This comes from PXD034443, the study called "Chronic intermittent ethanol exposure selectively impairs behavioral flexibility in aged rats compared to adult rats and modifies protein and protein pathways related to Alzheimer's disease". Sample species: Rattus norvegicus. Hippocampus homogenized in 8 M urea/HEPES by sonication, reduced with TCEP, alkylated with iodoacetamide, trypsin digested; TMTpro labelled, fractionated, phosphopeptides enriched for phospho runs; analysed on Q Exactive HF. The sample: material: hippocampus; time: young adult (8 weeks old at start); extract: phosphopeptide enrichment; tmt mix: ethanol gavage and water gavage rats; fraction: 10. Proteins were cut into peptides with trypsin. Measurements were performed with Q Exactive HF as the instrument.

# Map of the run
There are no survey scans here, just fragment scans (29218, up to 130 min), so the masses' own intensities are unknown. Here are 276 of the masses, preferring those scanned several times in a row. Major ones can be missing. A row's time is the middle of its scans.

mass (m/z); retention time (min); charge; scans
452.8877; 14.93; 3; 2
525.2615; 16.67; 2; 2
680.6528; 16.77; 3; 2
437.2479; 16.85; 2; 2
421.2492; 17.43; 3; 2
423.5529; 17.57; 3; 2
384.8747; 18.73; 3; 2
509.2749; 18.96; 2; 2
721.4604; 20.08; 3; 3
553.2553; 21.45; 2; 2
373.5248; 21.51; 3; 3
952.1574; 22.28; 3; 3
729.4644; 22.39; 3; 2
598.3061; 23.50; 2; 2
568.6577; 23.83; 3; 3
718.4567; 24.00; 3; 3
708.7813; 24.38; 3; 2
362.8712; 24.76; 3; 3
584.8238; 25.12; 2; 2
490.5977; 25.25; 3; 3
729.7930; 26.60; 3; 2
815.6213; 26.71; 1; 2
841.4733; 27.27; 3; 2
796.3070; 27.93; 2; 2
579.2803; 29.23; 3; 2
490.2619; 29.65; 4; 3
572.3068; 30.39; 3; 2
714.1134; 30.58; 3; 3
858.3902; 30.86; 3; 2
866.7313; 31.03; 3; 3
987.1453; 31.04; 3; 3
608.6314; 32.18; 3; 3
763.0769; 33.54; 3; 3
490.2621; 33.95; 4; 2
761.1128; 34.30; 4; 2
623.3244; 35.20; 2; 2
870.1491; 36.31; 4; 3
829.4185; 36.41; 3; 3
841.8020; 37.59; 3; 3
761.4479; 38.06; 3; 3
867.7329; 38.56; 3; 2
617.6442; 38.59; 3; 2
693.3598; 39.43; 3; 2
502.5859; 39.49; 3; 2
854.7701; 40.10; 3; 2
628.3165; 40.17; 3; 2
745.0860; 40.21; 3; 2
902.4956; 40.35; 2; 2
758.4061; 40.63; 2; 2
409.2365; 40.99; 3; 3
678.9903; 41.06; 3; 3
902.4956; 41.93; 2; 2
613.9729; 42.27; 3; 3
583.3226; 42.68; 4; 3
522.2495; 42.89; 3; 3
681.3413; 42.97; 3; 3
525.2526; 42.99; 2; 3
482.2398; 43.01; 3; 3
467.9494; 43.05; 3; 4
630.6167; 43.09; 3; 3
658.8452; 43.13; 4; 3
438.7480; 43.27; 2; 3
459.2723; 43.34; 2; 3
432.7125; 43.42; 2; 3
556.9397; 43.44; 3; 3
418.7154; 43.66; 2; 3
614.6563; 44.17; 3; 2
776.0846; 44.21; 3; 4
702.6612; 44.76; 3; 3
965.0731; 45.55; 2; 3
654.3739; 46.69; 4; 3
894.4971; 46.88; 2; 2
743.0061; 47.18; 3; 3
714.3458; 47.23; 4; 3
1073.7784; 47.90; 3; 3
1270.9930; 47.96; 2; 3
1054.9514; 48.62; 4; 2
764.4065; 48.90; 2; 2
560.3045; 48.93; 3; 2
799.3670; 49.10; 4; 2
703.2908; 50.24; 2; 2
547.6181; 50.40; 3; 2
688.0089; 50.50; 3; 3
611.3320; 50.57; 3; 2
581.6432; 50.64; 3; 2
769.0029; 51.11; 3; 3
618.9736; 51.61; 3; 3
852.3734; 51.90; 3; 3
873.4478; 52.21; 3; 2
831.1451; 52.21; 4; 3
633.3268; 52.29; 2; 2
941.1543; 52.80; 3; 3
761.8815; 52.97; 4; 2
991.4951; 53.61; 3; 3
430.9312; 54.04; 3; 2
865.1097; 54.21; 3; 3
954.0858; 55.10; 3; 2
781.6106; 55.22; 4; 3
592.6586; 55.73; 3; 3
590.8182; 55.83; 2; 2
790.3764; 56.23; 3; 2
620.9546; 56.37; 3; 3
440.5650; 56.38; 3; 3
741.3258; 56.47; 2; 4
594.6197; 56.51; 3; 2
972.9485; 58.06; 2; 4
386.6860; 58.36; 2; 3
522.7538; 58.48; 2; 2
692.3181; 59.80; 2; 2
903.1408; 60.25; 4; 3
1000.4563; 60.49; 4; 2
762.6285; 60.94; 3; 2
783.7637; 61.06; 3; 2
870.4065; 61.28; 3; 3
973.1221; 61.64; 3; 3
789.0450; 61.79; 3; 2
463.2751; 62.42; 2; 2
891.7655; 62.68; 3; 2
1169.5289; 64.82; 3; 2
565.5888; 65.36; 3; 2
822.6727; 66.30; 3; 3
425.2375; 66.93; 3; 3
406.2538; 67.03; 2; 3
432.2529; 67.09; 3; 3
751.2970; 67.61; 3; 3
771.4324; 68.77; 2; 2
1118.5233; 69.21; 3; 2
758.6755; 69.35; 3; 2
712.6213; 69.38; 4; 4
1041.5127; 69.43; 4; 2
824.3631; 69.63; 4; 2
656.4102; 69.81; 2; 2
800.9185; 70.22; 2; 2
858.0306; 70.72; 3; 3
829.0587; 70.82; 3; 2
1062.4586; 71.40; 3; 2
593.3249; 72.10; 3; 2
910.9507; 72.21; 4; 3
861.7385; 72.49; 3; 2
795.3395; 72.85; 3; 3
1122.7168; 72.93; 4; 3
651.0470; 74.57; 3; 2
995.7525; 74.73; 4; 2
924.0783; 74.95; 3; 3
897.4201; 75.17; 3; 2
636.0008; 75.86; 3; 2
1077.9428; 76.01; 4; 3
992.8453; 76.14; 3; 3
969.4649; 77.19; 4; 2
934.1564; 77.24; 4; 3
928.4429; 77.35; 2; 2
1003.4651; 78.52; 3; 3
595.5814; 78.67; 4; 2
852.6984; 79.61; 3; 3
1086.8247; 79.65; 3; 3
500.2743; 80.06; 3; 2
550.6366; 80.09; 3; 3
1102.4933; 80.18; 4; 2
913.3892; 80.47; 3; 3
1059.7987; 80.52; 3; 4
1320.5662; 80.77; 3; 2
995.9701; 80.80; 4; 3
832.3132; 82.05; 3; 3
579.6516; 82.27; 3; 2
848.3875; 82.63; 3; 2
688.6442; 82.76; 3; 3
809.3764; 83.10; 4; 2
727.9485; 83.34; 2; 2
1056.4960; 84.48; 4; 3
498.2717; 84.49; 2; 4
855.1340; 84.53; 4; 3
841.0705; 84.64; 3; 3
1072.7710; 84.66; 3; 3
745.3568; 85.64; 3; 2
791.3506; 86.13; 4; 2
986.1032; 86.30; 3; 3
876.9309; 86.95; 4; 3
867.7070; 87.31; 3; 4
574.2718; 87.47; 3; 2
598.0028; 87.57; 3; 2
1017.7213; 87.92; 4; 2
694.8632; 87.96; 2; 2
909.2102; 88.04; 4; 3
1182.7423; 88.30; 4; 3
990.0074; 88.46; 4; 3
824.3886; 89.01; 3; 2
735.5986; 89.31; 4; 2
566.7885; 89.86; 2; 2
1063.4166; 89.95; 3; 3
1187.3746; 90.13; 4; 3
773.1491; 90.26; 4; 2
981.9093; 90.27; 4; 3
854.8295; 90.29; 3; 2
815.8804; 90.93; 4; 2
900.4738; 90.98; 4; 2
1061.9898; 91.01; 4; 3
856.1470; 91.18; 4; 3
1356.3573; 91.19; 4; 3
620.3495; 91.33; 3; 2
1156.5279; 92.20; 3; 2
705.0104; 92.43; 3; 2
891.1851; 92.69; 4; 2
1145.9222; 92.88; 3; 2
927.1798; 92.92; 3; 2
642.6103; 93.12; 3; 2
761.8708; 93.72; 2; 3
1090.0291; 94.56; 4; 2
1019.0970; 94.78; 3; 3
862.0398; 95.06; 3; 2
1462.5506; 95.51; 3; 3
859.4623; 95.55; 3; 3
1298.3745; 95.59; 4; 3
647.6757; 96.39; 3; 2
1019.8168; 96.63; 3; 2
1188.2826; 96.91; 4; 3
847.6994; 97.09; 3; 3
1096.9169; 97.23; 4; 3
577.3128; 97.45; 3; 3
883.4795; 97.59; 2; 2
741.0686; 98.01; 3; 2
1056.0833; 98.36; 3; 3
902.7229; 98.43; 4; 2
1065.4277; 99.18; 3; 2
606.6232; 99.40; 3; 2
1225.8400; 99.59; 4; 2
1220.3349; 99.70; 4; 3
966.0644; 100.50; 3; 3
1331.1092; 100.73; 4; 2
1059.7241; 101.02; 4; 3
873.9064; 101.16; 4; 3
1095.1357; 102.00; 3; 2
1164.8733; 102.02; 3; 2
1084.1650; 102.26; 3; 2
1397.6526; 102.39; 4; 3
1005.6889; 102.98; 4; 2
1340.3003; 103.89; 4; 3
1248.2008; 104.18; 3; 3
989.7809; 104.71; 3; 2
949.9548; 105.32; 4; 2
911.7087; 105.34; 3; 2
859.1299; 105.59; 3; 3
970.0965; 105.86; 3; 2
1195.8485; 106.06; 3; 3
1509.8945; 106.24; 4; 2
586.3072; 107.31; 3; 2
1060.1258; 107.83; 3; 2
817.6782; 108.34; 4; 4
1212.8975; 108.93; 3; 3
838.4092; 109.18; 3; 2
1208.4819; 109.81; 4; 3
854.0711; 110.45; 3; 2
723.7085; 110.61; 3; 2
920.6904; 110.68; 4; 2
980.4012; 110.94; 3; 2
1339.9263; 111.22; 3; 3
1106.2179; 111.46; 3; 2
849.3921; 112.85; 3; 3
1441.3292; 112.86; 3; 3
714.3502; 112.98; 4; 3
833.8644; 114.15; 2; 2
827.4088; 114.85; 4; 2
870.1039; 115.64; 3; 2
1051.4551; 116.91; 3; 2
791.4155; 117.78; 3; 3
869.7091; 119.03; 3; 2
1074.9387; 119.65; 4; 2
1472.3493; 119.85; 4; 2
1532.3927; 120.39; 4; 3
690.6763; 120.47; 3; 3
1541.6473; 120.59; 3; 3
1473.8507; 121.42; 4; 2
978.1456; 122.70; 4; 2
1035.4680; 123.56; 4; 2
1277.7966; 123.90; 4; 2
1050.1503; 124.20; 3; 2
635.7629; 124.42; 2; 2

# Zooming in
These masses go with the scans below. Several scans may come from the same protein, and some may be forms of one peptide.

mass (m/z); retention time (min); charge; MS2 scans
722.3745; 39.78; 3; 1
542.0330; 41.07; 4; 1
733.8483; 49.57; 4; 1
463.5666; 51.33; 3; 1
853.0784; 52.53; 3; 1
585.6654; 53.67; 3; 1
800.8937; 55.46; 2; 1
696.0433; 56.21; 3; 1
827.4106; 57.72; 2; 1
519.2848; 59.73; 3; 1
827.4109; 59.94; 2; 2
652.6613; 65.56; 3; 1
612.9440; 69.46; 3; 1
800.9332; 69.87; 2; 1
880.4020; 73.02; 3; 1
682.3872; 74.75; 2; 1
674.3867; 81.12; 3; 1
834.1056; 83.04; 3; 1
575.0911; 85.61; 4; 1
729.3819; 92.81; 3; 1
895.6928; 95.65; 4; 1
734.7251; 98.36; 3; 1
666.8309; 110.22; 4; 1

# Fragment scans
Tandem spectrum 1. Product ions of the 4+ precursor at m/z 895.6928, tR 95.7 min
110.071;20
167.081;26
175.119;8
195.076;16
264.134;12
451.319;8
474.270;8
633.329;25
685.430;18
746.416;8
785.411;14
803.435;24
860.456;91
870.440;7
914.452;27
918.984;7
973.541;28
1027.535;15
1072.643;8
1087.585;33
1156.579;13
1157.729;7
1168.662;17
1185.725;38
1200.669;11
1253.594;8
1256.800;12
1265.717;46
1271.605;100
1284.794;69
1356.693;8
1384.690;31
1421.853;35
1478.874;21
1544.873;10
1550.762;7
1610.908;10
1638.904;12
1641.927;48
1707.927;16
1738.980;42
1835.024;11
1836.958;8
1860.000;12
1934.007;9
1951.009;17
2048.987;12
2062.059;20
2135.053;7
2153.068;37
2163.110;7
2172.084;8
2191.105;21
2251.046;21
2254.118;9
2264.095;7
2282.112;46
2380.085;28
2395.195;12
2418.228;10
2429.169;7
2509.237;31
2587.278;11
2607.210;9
Ranking:
#1 (tmtpro)-GLRPGSSLLVHGC(cam)S(ph)QDSDELNLGGLGSAGSVR [very likely, 85%]
#2 (tmtpro)-GLRPGSSLLVHGC(cam)SQDS(ph)DELNLGGLGSAGSVR [long shot, 10%]
Positional isomers that this scan does not fully resolve.
From: Rho guanine nucleotide exchange factor 17 (Arhgef17, A0A0G2JXT9)
Peak assignments for the leading candidate:
ion	m/z
y1	175.119
y7	633.329
y8	746.416
y9	803.435
y10	860.456
y11	973.541
y12	1087.585
y13	1200.669
b8	1072.643
b9	1185.725
b10	1284.794
b11	1421.853
b12	1478.874
b13	1638.904
b16	2048.987
b18	2251.046
b19	2380.085
b21	2607.210
b14-98	1707.927
b16-98	1951.009
b18-98	2153.068
b19-98	2282.112
b20-98	2395.195
b21-98	2509.237
a9	1157.729
a10	1256.800
a13	1610.908
imm(H)	110.071

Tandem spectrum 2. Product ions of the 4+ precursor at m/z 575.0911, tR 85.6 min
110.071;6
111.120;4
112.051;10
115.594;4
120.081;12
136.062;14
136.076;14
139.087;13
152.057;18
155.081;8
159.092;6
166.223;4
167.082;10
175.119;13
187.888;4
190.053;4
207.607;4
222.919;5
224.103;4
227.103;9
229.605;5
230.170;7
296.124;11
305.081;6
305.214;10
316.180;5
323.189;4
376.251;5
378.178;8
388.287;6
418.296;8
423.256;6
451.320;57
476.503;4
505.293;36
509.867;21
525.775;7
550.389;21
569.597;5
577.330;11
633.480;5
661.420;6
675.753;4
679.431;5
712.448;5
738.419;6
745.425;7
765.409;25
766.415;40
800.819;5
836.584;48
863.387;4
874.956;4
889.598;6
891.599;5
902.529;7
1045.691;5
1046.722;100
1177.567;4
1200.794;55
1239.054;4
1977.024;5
Ranking:
#1 (tmtpro)-K(tmtpro)VPLPGPGS(ph)PEVK(tmtpro) [near certain, 99%]
From: Caskin-1 (Caskin1, Q8VHK2)
Peak assignments:
ion	m/z
y1	451.320
y2	550.389
y3	679.431
b2	836.584
b4	1046.722
b6	1200.794
y3-18	661.420
y5-98^2+	423.256
y6-98	902.529
y9-98^2+	577.330
b9-98^2+	712.448
int(PG)	155.081
int(PE)	227.103
cleaved tag	305.214

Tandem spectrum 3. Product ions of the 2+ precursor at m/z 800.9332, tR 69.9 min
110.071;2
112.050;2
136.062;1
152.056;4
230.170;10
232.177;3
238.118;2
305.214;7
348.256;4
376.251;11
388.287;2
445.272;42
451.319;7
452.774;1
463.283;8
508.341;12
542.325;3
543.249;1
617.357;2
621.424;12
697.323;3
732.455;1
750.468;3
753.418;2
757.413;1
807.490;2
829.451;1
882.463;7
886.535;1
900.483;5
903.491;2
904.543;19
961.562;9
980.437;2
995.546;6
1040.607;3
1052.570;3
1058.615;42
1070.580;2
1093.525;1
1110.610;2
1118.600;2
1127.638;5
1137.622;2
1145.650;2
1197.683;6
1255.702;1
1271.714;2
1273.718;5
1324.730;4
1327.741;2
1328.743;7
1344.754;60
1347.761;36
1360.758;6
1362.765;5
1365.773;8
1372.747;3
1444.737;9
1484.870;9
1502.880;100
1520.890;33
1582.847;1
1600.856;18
Ranking:
#1 (tmtpro)-AS(ph)PGPGELGK(tmtpro) [near certain, 99%]
From: Transcription factor SOX-10 (Sox10, O55170)
Peak assignments:
ion	m/z
y1	451.319
y2	508.341
y3	621.424
y4	750.468
y5	807.490
y6	904.543
y6^2+	452.774
y7	961.562
y8	1058.615
b1	376.251
b2	543.249
b4	697.323
b7	980.437
b8	1093.525
y4-18	732.455
y6-18	886.535
y8-18	1040.607
y9-98	1127.638
b2-98	445.272
b3-98	542.325
b6-98	753.418
b7-98	882.463
b8-98	995.546
b9-98	1052.570
a1	348.256
parent	1600.856
cleaved tag	305.214

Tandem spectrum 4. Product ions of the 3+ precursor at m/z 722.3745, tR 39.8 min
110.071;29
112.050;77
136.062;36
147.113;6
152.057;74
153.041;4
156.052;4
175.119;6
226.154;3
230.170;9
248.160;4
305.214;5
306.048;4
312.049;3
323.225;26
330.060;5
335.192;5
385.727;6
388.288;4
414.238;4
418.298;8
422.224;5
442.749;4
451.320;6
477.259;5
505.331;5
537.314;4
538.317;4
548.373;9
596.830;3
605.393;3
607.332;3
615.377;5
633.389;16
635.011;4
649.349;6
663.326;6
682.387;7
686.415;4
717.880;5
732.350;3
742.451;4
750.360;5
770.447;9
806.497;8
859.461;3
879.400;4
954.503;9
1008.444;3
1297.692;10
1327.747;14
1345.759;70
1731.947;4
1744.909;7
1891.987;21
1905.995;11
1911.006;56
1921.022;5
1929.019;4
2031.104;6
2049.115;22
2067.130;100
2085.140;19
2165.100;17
Ranking:
#1 (tmtpro)-ISQHGGS(ph)STSLSSTK(tmtpro) [long shot, 25%]
#2 (tmtpro)-ISQHGGSSTSLS(ph)STK(tmtpro) [long shot, 20%]
#3 (tmtpro)-ISQHGGSSTSLSS(ph)TK(tmtpro) [long shot, 20%]
#4 (tmtpro)-ISQHGGSSTSLSST(ph)K(tmtpro) [long shot, 10%]
Positional isomers that this scan does not fully resolve.
From: Serine/threonine-protein kinase DCLK1 (Dclk1, A0A8I5ZWQ8), if the peptide is right
Peak assignments for the leading candidate:
ion	m/z
y1	451.320
b1	418.298
b2	505.331
b3	633.389
b4	770.447
b4^2+	385.727
b5^2+	414.238
b6^2+	442.749
y11-98	1297.692
y11-98^2+	649.349
y12-98^2+	717.880
b3-18	615.377
b7-98^2+	477.259
a3	605.393
a4	742.451
parent	2165.100
imm(H)	110.071
cleaved tag	305.214

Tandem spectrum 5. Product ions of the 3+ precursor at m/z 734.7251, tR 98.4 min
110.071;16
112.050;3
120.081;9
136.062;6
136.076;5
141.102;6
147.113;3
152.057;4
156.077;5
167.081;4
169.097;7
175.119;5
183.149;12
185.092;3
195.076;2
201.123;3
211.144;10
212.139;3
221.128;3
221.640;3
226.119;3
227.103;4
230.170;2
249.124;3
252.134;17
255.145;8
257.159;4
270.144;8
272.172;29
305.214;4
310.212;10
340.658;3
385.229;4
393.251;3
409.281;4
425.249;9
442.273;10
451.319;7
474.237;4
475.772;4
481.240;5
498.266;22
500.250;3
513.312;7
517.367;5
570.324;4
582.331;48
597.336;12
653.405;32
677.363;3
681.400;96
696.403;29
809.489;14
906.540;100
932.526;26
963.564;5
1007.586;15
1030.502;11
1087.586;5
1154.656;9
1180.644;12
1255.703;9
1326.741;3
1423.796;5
Ranking:
#1 (tmtpro)-HAS(ph)VPATFTPIVVPEPR [near certain, 99%]
From: Rho guanine nucleotide exchange factor 17 (Arhgef17, A0A0G2JXT9)
Peak assignments:
ion	m/z
y1	175.119
y2	272.172
y4	498.266
y5	597.336
y6	696.403
y7	809.489
y8	906.540
y9	1007.586
y10	1154.656
y11	1255.703
y12	1326.741
y13	1423.796
b1	442.273
b1^2+	221.640
b2	513.312
b2^2+	257.159
b3^2+	340.658
b6^2+	474.237
y2-17	255.145
y4-17	481.240
b3-98	582.331
b4-98	681.400
b6-98^2+	425.249
b7-18	1030.502
b7-98^2+	475.772
int(PA-28)	141.102
int(PA)	169.097
int(PI-28)	183.149
int(PI)	211.144
int(TF-28)	221.128
int(PE)	227.103
int(TF)	249.124
int(PAT-18)	252.134
int(PAT)	270.144
int(PIV)	310.212
int(PIVV)	409.281
imm(H)	110.071
imm(F)	120.081
cleaved tag	305.214

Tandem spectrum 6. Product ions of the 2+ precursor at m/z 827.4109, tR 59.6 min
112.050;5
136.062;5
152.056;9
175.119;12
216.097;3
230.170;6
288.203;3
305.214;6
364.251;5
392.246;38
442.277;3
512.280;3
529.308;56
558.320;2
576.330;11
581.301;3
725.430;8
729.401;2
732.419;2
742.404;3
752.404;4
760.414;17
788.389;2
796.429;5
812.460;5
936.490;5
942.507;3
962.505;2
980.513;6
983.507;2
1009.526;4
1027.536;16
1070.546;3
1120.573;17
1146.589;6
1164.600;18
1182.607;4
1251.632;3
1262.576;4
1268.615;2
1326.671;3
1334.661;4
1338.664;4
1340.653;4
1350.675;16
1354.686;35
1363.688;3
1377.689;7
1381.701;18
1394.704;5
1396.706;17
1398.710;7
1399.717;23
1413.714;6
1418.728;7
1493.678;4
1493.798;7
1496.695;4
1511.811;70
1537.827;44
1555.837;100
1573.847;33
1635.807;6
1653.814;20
Ranking:
#1 (tmtpro)-SPSPSPTS(ph)PGSLR [very likely, 90%]
#2 (tmtpro)-SPSPSPT(ph)SPGSLR [long shot, 5%]
Positional isomers that this scan does not fully resolve.
From: Serine/threonine-protein kinase DCLK1 (Dclk1, A0A8I5ZWQ8)
Peak assignments for the leading candidate:
ion	m/z
y1	175.119
y2	288.203
y5	529.308
y12	1262.576
b1	392.246
b3	576.330
b5	760.414
y5-17	512.280
y8-98	796.429
y10-98	980.513
y12-98	1164.600
b3-18	558.320
b5-18	742.404
b8-98	1027.536
a1	364.251
a5	732.419
parent	1653.814
cleaved tag	305.214

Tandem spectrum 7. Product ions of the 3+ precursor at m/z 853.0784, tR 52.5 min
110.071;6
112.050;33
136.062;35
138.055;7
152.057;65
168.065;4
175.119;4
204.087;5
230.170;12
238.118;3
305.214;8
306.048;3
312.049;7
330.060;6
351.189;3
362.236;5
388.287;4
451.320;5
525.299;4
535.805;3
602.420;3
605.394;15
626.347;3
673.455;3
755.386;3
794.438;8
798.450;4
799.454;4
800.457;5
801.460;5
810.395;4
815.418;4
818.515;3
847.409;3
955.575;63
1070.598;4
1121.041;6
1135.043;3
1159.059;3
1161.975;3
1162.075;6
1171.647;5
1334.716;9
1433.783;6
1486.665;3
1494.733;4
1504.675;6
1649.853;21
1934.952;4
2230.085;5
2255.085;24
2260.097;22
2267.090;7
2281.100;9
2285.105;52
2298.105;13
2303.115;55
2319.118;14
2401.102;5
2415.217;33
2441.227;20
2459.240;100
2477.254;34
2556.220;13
Ranking:
#1 (tmtpro)-GYTS(ph)DSEVYTDHGRPGK(tmtpro) [very likely, 95%]
From: Golgi brefeldin A resistant guanine nucleotide exchange factor 1 (Gbf1, F1M8X9)
Peak assignments:
ion	m/z
y1	451.320
y3	605.394
y5	818.515
y6	955.575
y7	1070.598
y7^2+	535.805
y8	1171.647
y9	1334.716
y10	1433.783
y12	1649.853
b1	362.236
b2	525.299
b3	626.347
y15-98	1934.952
b5-98	810.395
b11-98	1504.675
parent-17^3+	847.409
int(HGR)	351.189
imm(H)	110.071
cleaved tag	305.214

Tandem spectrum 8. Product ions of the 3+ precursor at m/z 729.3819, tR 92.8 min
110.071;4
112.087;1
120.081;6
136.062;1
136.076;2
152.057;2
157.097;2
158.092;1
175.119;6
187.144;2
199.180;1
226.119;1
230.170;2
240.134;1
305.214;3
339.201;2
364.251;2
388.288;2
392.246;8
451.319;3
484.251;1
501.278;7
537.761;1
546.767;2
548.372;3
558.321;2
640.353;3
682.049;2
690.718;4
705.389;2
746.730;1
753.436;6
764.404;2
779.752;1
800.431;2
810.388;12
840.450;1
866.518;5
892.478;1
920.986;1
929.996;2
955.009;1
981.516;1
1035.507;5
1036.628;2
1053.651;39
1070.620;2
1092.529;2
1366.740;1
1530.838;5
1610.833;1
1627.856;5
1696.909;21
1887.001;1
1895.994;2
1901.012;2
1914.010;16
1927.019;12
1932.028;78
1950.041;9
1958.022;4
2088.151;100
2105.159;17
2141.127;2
Ranking:
#1 (tmtpro)-SPS(ph)FGTGDGLLLRPQTR [near certain, 98%]
From: Rho guanine nucleotide exchange factor 17 (Arhgef17, A0A0G2JXT9)
Peak assignments:
ion	m/z
y1	175.119
y4	501.278
y9	1053.651
y14	1530.838
b1	392.246
y1-17	158.092
y4-17	484.251
y5-17	640.353
y6-17	753.436
y7-17	866.518
y9-17	1036.628
y13-17	1366.740
y15-98^2+	800.431
y16-98	1696.909
b3-98	558.321
b4-98	705.389
b8-98	1035.507
b9-98	1092.529
a1	364.251
imm(R-17)	112.087
imm(F)	120.081
cleaved tag	305.214

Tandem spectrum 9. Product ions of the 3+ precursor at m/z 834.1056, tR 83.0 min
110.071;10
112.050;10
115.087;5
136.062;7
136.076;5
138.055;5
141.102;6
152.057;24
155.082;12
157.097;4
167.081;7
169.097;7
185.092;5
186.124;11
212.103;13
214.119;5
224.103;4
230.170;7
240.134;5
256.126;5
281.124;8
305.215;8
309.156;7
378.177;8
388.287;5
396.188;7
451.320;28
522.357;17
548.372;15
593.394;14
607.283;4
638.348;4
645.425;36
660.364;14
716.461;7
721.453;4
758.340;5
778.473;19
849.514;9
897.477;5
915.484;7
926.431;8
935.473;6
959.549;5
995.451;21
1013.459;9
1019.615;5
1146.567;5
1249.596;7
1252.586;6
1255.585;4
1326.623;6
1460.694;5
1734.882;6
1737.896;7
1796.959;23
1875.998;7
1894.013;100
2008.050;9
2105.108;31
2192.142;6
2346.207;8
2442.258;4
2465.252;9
Ranking:
#1 (tmtpro)-QSS(ph)APASPAASAAGLAGQAAK(tmtpro) [toss-up, 50%]
#2 (tmtpro)-QS(ph)SAPASPAASAAGLAGQAAK(tmtpro) [toss-up, 45%]
Positional isomers that this scan does not fully resolve.
From: Calcium/calmodulin-dependent protein kinase type II subunit gamma (Camk2g, P11730)
Peak assignments for the leading candidate:
ion	m/z
y1	451.320
y2	522.357
y3	593.394
y4	721.453
y5	778.473
y6	849.514
y8	1019.615
b4	758.340
b6	926.431
b7	1013.459
b10	1252.586
b4-98	660.364
b7-98	915.484
b7-18	995.451
int(APA)	240.134
cleaved tag	305.215

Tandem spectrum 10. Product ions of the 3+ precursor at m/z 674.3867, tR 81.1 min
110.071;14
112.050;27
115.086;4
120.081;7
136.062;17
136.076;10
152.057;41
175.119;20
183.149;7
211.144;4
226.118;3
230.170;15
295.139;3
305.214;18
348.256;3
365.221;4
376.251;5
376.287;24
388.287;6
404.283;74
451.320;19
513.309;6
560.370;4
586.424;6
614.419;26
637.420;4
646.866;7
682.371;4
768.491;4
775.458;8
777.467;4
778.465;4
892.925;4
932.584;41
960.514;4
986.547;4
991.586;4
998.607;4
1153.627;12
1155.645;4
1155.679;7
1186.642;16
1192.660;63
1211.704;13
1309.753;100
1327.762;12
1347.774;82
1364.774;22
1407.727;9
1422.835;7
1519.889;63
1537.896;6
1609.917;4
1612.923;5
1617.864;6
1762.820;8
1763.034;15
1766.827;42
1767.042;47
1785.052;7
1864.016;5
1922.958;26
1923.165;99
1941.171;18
Ranking:
#1 (tmtpro)-VPLPGPGS(ph)PEVK(tmtpro)R [near certain, 99%]
From: Caskin-1 (Caskin1, Q8VHK2)
Peak assignments:
ion	m/z
y1	175.119
y5	932.584
y10	1407.727
y12	1617.864
b1	404.283
b3	614.419
b5	768.491
y8-98	1155.679
y10-98	1309.753
y11-98	1422.835
y12-98	1519.889
b8-98	991.586
a1	376.287
a3	586.424
int(PLPG)	365.221
cleaved tag	305.214

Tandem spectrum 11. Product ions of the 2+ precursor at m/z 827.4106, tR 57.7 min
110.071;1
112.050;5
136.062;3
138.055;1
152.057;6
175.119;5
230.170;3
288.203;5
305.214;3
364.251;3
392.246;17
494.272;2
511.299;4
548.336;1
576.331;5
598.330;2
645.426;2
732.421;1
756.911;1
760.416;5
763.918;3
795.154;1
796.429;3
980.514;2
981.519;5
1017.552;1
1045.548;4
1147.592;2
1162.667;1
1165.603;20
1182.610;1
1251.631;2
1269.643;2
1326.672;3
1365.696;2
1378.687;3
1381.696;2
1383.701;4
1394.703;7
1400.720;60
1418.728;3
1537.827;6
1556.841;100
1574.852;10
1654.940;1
Same precursor as scan 6, but 2 min earlier. A modification may sit on another residue here, which would move the fragments between the two sites. The peaks in common include scan 6's b1, b3, b5, y1 and y2.
Ranking:
#1 (tmtpro)-SPSPSPTSPGS(ph)LR [very likely, 95%]
From: Serine/threonine-protein kinase DCLK1 (Dclk1, A0A8I5ZWQ8)
Peak assignments:
ion	m/z
y1	175.119
y2	288.203
b1	392.246
b3	576.331
b5	760.416
b8	1045.548
y5-98	511.299
y6-98	598.330
y8-98	796.429
y10-98	980.514
a1	364.251
a3	548.336
a5	732.421
a8	1017.552
cleaved tag	305.214

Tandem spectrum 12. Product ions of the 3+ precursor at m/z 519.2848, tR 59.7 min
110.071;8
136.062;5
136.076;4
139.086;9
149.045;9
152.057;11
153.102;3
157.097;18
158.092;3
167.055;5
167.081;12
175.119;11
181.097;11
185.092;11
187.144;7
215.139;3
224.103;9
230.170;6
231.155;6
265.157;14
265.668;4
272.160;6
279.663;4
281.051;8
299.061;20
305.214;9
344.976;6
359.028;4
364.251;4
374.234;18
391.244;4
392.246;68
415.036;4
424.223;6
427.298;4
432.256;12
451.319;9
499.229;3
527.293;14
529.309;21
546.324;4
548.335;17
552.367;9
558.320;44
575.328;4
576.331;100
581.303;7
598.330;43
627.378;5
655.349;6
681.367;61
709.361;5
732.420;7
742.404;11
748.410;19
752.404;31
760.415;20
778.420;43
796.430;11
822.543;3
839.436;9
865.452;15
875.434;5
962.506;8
Against scan 11, this peptide measures about 97.97 Da lighter. Shared peaks include scan 11's b1, b3, b5 and y1.
Ranking:
#1 (tmtpro)-SPSPSPTS(-h2o)PGSLR [very likely, 90%]
From: Serine/threonine-protein kinase DCLK1 (Dclk1, A0A8I5ZWQ8)
Peak assignments:
ion	m/z
y1	175.119
y4	432.256
y5	529.309
y5^2+	265.157
y6	598.330
y8	796.430
b1	392.246
b3	576.331
b5	760.415
y1-17	158.092
y6-17	581.303
y7-18	681.367
y8-18	778.420
y9-18	865.452
y10-18	962.506
b3-18	558.320
b5-18	742.404
a1	364.251
a3	548.335
a5	732.420
int(S(-h2o)P-28)	139.086
int(PS-28)	157.097
int(S(-h2o)P)	167.081
int(PS)	185.092
int(S(-h2o)PG)	224.103
cleaved tag	305.214

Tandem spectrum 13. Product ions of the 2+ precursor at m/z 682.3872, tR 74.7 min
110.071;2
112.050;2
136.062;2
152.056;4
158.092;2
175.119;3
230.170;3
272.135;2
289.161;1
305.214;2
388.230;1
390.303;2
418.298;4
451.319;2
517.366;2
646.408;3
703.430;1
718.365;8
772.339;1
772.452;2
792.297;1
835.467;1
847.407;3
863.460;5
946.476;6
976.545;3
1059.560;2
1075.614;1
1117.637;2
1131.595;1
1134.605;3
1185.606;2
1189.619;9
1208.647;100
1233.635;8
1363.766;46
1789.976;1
Ranking:
#1 (tmtpro)-LVEGC(cam)LVGGR [near certain, 99%]
From: NADH dehydrogenase [ubiquinone] flavoprotein 1, mitochondrial (Ndufv1, A0A8I6ALF5)
Peak assignments:
ion	m/z
y1	175.119
y3	289.161
y4	388.230
y7	718.365
y8	847.407
y9	946.476
b1	418.298
b2	517.366
b3	646.408
b4	703.430
b5	863.460
b6	976.545
b7	1075.614
y1-17	158.092
y3-17	272.135
a1	390.303
a5	835.467
parent	1363.766
cleaved tag	305.214

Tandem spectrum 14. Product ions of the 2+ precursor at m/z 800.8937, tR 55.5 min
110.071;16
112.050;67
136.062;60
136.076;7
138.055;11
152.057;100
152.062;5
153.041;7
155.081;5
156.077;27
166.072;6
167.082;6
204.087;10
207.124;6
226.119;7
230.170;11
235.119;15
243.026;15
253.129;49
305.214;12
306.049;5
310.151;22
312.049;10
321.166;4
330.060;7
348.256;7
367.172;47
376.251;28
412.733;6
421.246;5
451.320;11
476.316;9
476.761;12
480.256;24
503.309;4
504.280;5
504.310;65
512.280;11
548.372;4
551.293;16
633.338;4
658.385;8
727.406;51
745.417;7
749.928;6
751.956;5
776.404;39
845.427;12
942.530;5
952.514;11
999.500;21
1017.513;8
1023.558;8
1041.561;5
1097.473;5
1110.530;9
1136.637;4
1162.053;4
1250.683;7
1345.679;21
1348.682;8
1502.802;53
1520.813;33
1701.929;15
Ranking:
#1 (tmtpro)-AQPGS(ph)PQALGGPH [near certain, 99%]
From: Caskin-1 (Caskin1, Q8VHK2)
Peak assignments:
ion	m/z
y1	156.077
y2	253.129
y3	310.151
y4	367.172
y5	480.256
y6	551.293
y8	776.404
y11	1097.473
b1	376.251
b2	504.310
b4	658.385
y2-18	235.119
y9-98	845.427
y11-98	999.500
b5-98	727.406
b7-98	952.514
b8-98	1023.558
b9-98	1136.637
b11-98	1250.683
a1	348.256
a2	476.316
int(PG)	155.081
int(QP)	226.119
imm(H)	110.071
cleaved tag	305.214

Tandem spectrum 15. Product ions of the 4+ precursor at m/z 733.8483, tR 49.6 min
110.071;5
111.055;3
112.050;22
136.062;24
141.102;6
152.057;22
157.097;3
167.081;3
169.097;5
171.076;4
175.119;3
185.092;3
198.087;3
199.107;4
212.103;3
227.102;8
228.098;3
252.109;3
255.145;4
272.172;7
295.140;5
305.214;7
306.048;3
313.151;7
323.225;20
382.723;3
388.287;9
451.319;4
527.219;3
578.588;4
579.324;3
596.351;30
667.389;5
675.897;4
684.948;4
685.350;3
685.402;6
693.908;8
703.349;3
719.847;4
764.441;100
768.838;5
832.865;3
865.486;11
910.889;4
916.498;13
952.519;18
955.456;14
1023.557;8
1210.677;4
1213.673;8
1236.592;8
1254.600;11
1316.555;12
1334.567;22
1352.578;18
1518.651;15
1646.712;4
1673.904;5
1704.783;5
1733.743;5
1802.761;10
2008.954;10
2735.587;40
Ranking:
#1 (tmtpro)-NHDS(ph)SQPTTPSQSSAASTPAPNLPR [toss-up, 55%]
#2 (tmtpro)-NHDSS(ph)QPTTPSQSSAASTPAPNLPR [toss-up, 45%]
Positional isomers that this scan does not fully resolve.
From: Multivesicular body subunit 12B (Mvb12b, A0ABK0L6V2)
Peak assignments for the leading candidate:
ion	m/z
y1	175.119
y2	272.172
y5	596.351
y6	667.389
y7	764.441
y7^2+	382.723
y8	865.486
y9	952.519
y10	1023.557
b6^2+	527.219
b9	1352.578
b11^2+	768.838
b12^2+	832.865
y2-17	255.145
y5-17	579.324
b6-98	955.456
b9-98	1254.600
b9-18	1334.567
b11-18	1518.651
b11-98^2+	719.847
b12-18	1646.712
b13-18	1733.743
b14-18^2+	910.889
int(PA-28)	141.102
int(PS-28)	157.097
int(PS-18)	167.081
int(PA)	169.097
int(PS)	185.092
int(PT)	199.107
int(PN)	212.103
int(SQP-18)	295.140
int(SQP)	313.151
imm(H)	110.071
cleaved tag	305.214

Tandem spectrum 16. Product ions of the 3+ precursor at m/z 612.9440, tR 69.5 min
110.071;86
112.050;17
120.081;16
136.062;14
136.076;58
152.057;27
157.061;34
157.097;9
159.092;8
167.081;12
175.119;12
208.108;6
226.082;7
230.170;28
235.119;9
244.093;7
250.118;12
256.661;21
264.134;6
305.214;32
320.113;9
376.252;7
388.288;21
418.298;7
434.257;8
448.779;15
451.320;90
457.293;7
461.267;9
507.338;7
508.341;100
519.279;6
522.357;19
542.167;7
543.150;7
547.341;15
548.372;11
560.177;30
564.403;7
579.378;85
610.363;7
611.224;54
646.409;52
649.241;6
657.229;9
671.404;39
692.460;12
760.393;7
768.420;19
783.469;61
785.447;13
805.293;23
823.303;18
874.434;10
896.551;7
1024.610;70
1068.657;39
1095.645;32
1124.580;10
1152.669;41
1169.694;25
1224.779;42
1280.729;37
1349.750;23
Ranking: not identified

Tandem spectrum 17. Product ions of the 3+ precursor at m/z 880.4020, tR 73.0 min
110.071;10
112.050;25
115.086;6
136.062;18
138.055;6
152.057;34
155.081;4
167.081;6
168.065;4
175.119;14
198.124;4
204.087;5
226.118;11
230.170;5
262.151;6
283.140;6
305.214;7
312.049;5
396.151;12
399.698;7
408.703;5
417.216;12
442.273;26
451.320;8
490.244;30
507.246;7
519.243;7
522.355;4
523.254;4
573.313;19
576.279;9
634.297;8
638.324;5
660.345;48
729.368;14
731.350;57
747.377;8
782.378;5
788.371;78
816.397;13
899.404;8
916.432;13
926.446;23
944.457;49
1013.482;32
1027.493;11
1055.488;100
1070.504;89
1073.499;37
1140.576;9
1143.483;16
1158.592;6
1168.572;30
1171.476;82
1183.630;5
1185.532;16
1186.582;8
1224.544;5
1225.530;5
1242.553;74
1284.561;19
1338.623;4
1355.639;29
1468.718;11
Ranking:
#1 (tmtpro)-HMSSS(ph)QELLGDGPQGPGSPMSR [near certain, 98%]
From: Caskin-1 (Caskin1, Q8VHK2)
Peak assignments:
ion	m/z
y1	175.119
y2	262.151
y4	490.244
y6	634.297
y7	731.350
y8	788.371
y9	916.432
y10	1013.482
y10^2+	507.246
y11	1070.504
y12	1185.532
y13	1242.553
y14	1355.639
y15	1468.718
b1	442.273
b2	573.313
b3	660.345
b4	747.377
b7	1171.476
b8	1284.561
y9-17	899.404
y13-18	1224.544
y13-17	1225.530
b4-18	729.368
b5-98	816.397
b5-98^2+	408.703
b6-98	944.457
b7-98	1073.499
b8-98	1186.582
a7	1143.483
int(GP)	155.081
int(PQ-28)	198.124
int(PQ)	226.118
int(GPQ)	283.140
imm(H)	110.071
cleaved tag	305.214

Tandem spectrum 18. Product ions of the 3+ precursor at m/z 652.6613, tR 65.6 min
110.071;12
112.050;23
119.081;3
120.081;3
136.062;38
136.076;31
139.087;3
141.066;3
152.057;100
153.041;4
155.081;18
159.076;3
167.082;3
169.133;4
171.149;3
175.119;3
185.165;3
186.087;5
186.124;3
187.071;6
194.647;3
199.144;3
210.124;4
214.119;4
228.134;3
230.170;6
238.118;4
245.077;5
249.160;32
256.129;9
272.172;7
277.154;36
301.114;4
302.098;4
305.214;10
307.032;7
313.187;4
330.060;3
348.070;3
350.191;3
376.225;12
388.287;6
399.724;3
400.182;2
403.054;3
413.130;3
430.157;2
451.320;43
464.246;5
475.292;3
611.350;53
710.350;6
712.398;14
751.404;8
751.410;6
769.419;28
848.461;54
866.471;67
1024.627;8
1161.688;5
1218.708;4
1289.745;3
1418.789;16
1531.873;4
Ranking:
#1 YLVVNADEGEPGTC(cam)K(tmtpro) [near certain, 99%]
From: NADH dehydrogenase [ubiquinone] flavoprotein 1, mitochondrial (Ndufv1, A0A8I6ALF5)
Peak assignments:
ion	m/z
y1	451.320
y2	611.350
y3	712.398
y4	769.419
y5	866.471
b2	277.154
b3	376.225
b4	475.292
y4-18	751.410
y5-18	848.461
a2	249.160
int(GT-18)	141.066
int(PG)	155.081
int(GT)	159.076
int(VV-28)	171.149
int(NA)	186.087
int(VN-28)	186.124
int(AD)	187.071
int(VV)	199.144
int(VN)	214.119
int(PGT-18)	238.118
int(DE)	245.077
int(PGT)	256.129
int(NAD)	301.114
int(DEG)	302.098
int(VVN)	313.187
int(VNAD)	400.182
int(NADE)	430.157
imm(Y)	136.076
cleaved tag	305.214

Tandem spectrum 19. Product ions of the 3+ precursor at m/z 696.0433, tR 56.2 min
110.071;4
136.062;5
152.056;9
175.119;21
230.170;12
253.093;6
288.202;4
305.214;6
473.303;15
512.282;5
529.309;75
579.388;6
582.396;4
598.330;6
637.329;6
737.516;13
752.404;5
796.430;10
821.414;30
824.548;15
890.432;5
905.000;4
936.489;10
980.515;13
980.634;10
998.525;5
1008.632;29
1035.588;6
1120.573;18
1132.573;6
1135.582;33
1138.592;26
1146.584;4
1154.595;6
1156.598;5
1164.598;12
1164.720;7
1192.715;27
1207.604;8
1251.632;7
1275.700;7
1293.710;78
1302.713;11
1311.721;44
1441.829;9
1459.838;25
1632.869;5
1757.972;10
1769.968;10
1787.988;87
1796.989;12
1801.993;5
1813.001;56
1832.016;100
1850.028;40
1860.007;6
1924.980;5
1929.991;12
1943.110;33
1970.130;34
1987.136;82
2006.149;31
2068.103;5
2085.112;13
Compared with scan 6, this peptide measures about 432.30 Da heavier. Shared peaks include that scan's y1, y2 and y5. Moved by the same mass: that scan's b1 to 824.548 (b2 here), b3 to 1008.632 (b4 here), b5 to 1192.715 (b6 here).
Ranking:
#1 (tmtpro)-K(tmtpro)SPSPSPTS(ph)PGSLR [very likely, 95%]
From: Serine/threonine-protein kinase DCLK1 (Dclk1, A0A8I5ZWQ8)
Peak assignments:
ion	m/z
y1	175.119
y2	288.202
y5	529.309
b1	737.516
b2	824.548
b4	1008.632
b6	1192.715
y5-17	512.282
y6-98	598.330
y8-98	796.430
y10-98	980.515
y12-98	1164.598
y13-98	1251.632
b9-98	1459.838
a4	980.634
a6	1164.720
cleaved tag	305.214

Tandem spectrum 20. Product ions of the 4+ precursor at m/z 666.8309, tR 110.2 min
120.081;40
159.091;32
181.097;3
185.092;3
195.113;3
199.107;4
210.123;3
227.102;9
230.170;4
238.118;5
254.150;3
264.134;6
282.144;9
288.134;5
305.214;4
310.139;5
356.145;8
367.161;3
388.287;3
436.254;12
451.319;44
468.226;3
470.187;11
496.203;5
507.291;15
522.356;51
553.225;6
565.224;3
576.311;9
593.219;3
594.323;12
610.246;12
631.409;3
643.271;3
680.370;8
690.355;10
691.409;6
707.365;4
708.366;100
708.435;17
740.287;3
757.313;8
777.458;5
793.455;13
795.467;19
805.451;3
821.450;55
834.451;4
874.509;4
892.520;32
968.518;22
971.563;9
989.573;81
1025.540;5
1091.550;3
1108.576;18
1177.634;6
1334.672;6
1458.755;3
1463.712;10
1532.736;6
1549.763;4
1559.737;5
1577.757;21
Ranking:
#1 (tmtpro)-MASNIFGT(ph)PEENPPSWAK(tmtpro) [near certain, 99%]
From: Jupiter microtubule associated homolog 1 (Jpt1, Q6AXU6)
Peak assignments:
ion	m/z
y1	451.319
y2	522.356
y3	708.435
y4	795.467
y5	892.520
y6	989.573
y10	1458.755
b1	436.254
b2	507.291
b3	594.323
b4	708.366
b5	821.450
b6	968.518
b7	1025.540
y3-17	691.409
y4-18	777.458
y5-18	874.509
y6-18	971.563
b3-18	576.311
b4-18	690.355
b8-98	1108.576
b10-98	1334.672
b11-98	1463.712
b12-98	1577.757
a4	680.370
a5	793.455
int(PS)	185.092
int(PP)	195.113
int(PE-28)	199.107
int(PE)	227.102
int(PPS-18)	264.134
int(PPS)	282.144
int(PEE)	356.145
int(PPSW)	468.226
int(PEEN)	470.187
imm(F)	120.081
imm(W)	159.091
cleaved tag	305.214

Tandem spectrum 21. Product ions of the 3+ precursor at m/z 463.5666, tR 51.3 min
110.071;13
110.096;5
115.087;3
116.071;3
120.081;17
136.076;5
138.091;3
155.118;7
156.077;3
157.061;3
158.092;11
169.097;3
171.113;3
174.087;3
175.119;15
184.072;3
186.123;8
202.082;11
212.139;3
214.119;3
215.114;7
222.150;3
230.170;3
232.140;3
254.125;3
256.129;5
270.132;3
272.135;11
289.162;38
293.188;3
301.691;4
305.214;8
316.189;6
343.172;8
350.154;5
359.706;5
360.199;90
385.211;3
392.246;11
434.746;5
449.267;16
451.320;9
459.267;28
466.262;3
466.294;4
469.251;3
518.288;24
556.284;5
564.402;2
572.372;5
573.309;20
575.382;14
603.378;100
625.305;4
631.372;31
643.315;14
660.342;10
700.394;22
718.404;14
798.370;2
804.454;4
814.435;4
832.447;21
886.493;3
Ranking:
#1 (tmtpro)-SGS(ph)LSNVAGGR [near certain, 99%]
From: Caskin-1 (Caskin1, Q8VHK2)
Peak assignments:
ion	m/z
y1	175.119
y2	232.140
y3	289.162
y4	360.199
y5	459.267
y6	573.309
y7	660.342
b1	392.246
b2	449.267
y1-17	158.092
y2-17	215.114
y3-17	272.135
y4-17	343.172
y6-17	556.284
y7-17	643.315
b3-98	518.288
b4-98	631.372
b5-98	718.404
b5-18	798.370
b6-98	832.447
int(VA)	171.113
int(SN-28)	174.087
int(SN-18)	184.072
int(NV-28)	186.123
int(SN)	202.082
int(NV)	214.119
cleaved tag	305.214

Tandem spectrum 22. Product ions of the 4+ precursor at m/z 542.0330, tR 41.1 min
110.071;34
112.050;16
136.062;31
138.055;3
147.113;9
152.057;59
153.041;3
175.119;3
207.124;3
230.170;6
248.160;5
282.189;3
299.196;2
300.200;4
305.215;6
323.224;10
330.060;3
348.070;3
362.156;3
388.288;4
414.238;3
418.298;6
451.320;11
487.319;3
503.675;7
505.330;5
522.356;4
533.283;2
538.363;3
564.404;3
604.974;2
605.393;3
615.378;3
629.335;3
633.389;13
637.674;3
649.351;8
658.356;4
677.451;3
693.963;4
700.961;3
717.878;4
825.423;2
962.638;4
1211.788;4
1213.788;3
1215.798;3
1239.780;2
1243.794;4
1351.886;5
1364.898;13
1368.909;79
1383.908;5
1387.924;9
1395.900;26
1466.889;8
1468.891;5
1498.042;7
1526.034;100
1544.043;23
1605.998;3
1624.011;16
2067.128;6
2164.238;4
Ranking:
#1 (tmtpro)-ISQHGGSSTSLS(ph)STK(tmtpro) [long shot, 30%]
#2 (tmtpro)-ISQHGGSSTSLSS(ph)TK(tmtpro) [long shot, 20%]
#3 (tmtpro)-ISQHGGSSTSLSST(ph)K(tmtpro) [long shot, 15%]
#4 (tmtpro)-ISQHGGSSTS(ph)LSSTK(tmtpro) [long shot, 10%]
Positional isomers that this scan does not fully resolve.
From: Serine/threonine-protein kinase DCLK1 (Dclk1, A0A8I5ZWQ8), if the peptide is right
Peak assignments for the leading candidate:
ion	m/z
y1	451.320
b1	418.298
b2	505.330
b3	633.389
b5^2+	414.238
y11-98^2+	649.351
y12-98^2+	717.878
y14-98^2+	825.423
b2-18	487.319
b3-18	615.378
a3	605.393
imm(H)	110.071
cleaved tag	305.215

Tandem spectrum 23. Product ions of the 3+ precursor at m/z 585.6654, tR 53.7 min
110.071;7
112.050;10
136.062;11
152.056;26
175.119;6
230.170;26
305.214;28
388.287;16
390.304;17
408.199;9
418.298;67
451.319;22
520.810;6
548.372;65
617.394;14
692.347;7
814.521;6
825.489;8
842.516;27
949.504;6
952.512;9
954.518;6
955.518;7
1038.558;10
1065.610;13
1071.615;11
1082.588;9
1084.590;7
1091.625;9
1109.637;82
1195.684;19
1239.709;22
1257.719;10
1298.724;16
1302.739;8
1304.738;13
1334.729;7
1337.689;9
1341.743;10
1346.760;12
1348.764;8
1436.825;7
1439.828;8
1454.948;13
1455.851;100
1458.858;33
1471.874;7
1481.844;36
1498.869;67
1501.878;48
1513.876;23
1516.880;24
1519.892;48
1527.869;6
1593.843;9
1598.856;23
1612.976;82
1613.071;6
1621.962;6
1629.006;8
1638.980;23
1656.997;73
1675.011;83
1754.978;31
Ranking:
#1 (tmtpro)-LPGNRPTS(ph)PK(tmtpro) [near certain, 99%]
From: Isoform 3 of 3',5'-cyclic-AMP phosphodiesterase 4B (Pde4b, P14646-1) (or a close relative)
Peak assignments:
ion	m/z
y1	451.319
y2	548.372
y9	1337.689
b1	418.298
b5	842.516
b7^2+	520.810
y3-98	617.394
y9-98	1239.709
b5-17	825.489
b8-98	1109.637
a1	390.304
a5	814.521
parent	1754.978
cleaved tag	305.214

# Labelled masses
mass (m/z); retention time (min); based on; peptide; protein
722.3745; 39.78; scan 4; (tmtpro)-ISQHGGS(ph)STSLSSTK(tmtpro) (only a guess); Dclk1, if the peptide is right
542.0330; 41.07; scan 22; (tmtpro)-ISQHGGSSTSLS(ph)STK(tmtpro) (only a guess); Dclk1, if the peptide is right
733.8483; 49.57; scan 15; (tmtpro)-NHDS(ph)SQPTTPSQSSAASTPAPNLPR (site uncertain); Mvb12b
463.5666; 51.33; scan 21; (tmtpro)-SGS(ph)LSNVAGGR; Caskin1
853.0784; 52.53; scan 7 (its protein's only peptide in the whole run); (tmtpro)-GYTS(ph)DSEVYTDHGRPGK(tmtpro); Gbf1 (rests on one peptide)
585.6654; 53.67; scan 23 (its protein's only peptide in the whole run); (tmtpro)-LPGNRPTS(ph)PK(tmtpro); Pde4b (or a close relative) (rests on one peptide)
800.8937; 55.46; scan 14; (tmtpro)-AQPGS(ph)PQALGGPH; Caskin1
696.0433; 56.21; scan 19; (tmtpro)-K(tmtpro)SPSPSPTS(ph)PGSLR; Dclk1
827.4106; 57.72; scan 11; (tmtpro)-SPSPSPTSPGS(ph)LR; Dclk1
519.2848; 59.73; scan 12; (tmtpro)-SPSPSPTS(-h2o)PGSLR; Dclk1
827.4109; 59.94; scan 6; (tmtpro)-SPSPSPTS(ph)PGSLR (site uncertain); Dclk1
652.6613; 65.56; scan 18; YLVVNADEGEPGTC(cam)K(tmtpro); Ndufv1
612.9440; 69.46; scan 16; unknown; -
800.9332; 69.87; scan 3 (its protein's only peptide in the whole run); (tmtpro)-AS(ph)PGPGELGK(tmtpro); Sox10 (rests on one peptide)
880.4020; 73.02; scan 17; (tmtpro)-HMSSS(ph)QELLGDGPQGPGSPMSR; Caskin1
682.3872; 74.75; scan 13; (tmtpro)-LVEGC(cam)LVGGR; Ndufv1
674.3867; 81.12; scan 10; (tmtpro)-VPLPGPGS(ph)PEVK(tmtpro)R; Caskin1
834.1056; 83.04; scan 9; (tmtpro)-QSS(ph)APASPAASAAGLAGQAAK(tmtpro) (site uncertain); Camk2g
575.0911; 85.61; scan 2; (tmtpro)-K(tmtpro)VPLPGPGS(ph)PEVK(tmtpro); Caskin1
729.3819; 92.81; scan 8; (tmtpro)-SPS(ph)FGTGDGLLLRPQTR; Arhgef17
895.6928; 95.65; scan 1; (tmtpro)-GLRPGSSLLVHGC(cam)S(ph)QDSDELNLGGLGSAGSVR (site uncertain); Arhgef17
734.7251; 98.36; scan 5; (tmtpro)-HAS(ph)VPATFTPIVVPEPR; Arhgef17
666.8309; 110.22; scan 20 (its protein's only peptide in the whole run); (tmtpro)-MASNIFGT(ph)PEENPPSWAK(tmtpro); Jpt1 (rests on one peptide)

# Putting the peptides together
- Scans 1, 5 and 8: 3 peptides of Rho guanine nucleotide exchange factor 17 (Arhgef17, A0A0G2JXT9). These scans cover residues 292-323, 412-428 and 952-968 of its 2057 residues.
- Scans 2, 10, 14, 17 and 21: 5 peptides of Caskin-1 (Caskin1, Q8VHK2). These scans cover residues 388-398, 705-726, 786-798 and 1250-1263 of its 1430 residues.
- Scans 6, 11, 12 and 19: 2 peptides of Serine/threonine-protein kinase DCLK1 (Dclk1, A0A8I5ZWQ8). These scans cover residues 329-342 of its 756 residues. Scans 4 and 22 may belong here too.
- Scans 13 and 18: 2 peptides of NADH dehydrogenase [ubiquinone] flavoprotein 1, mitochondrial (Ndufv1, A0A8I6ALF5). These scans cover residues 112-126 and 138-147 of its 464 residues.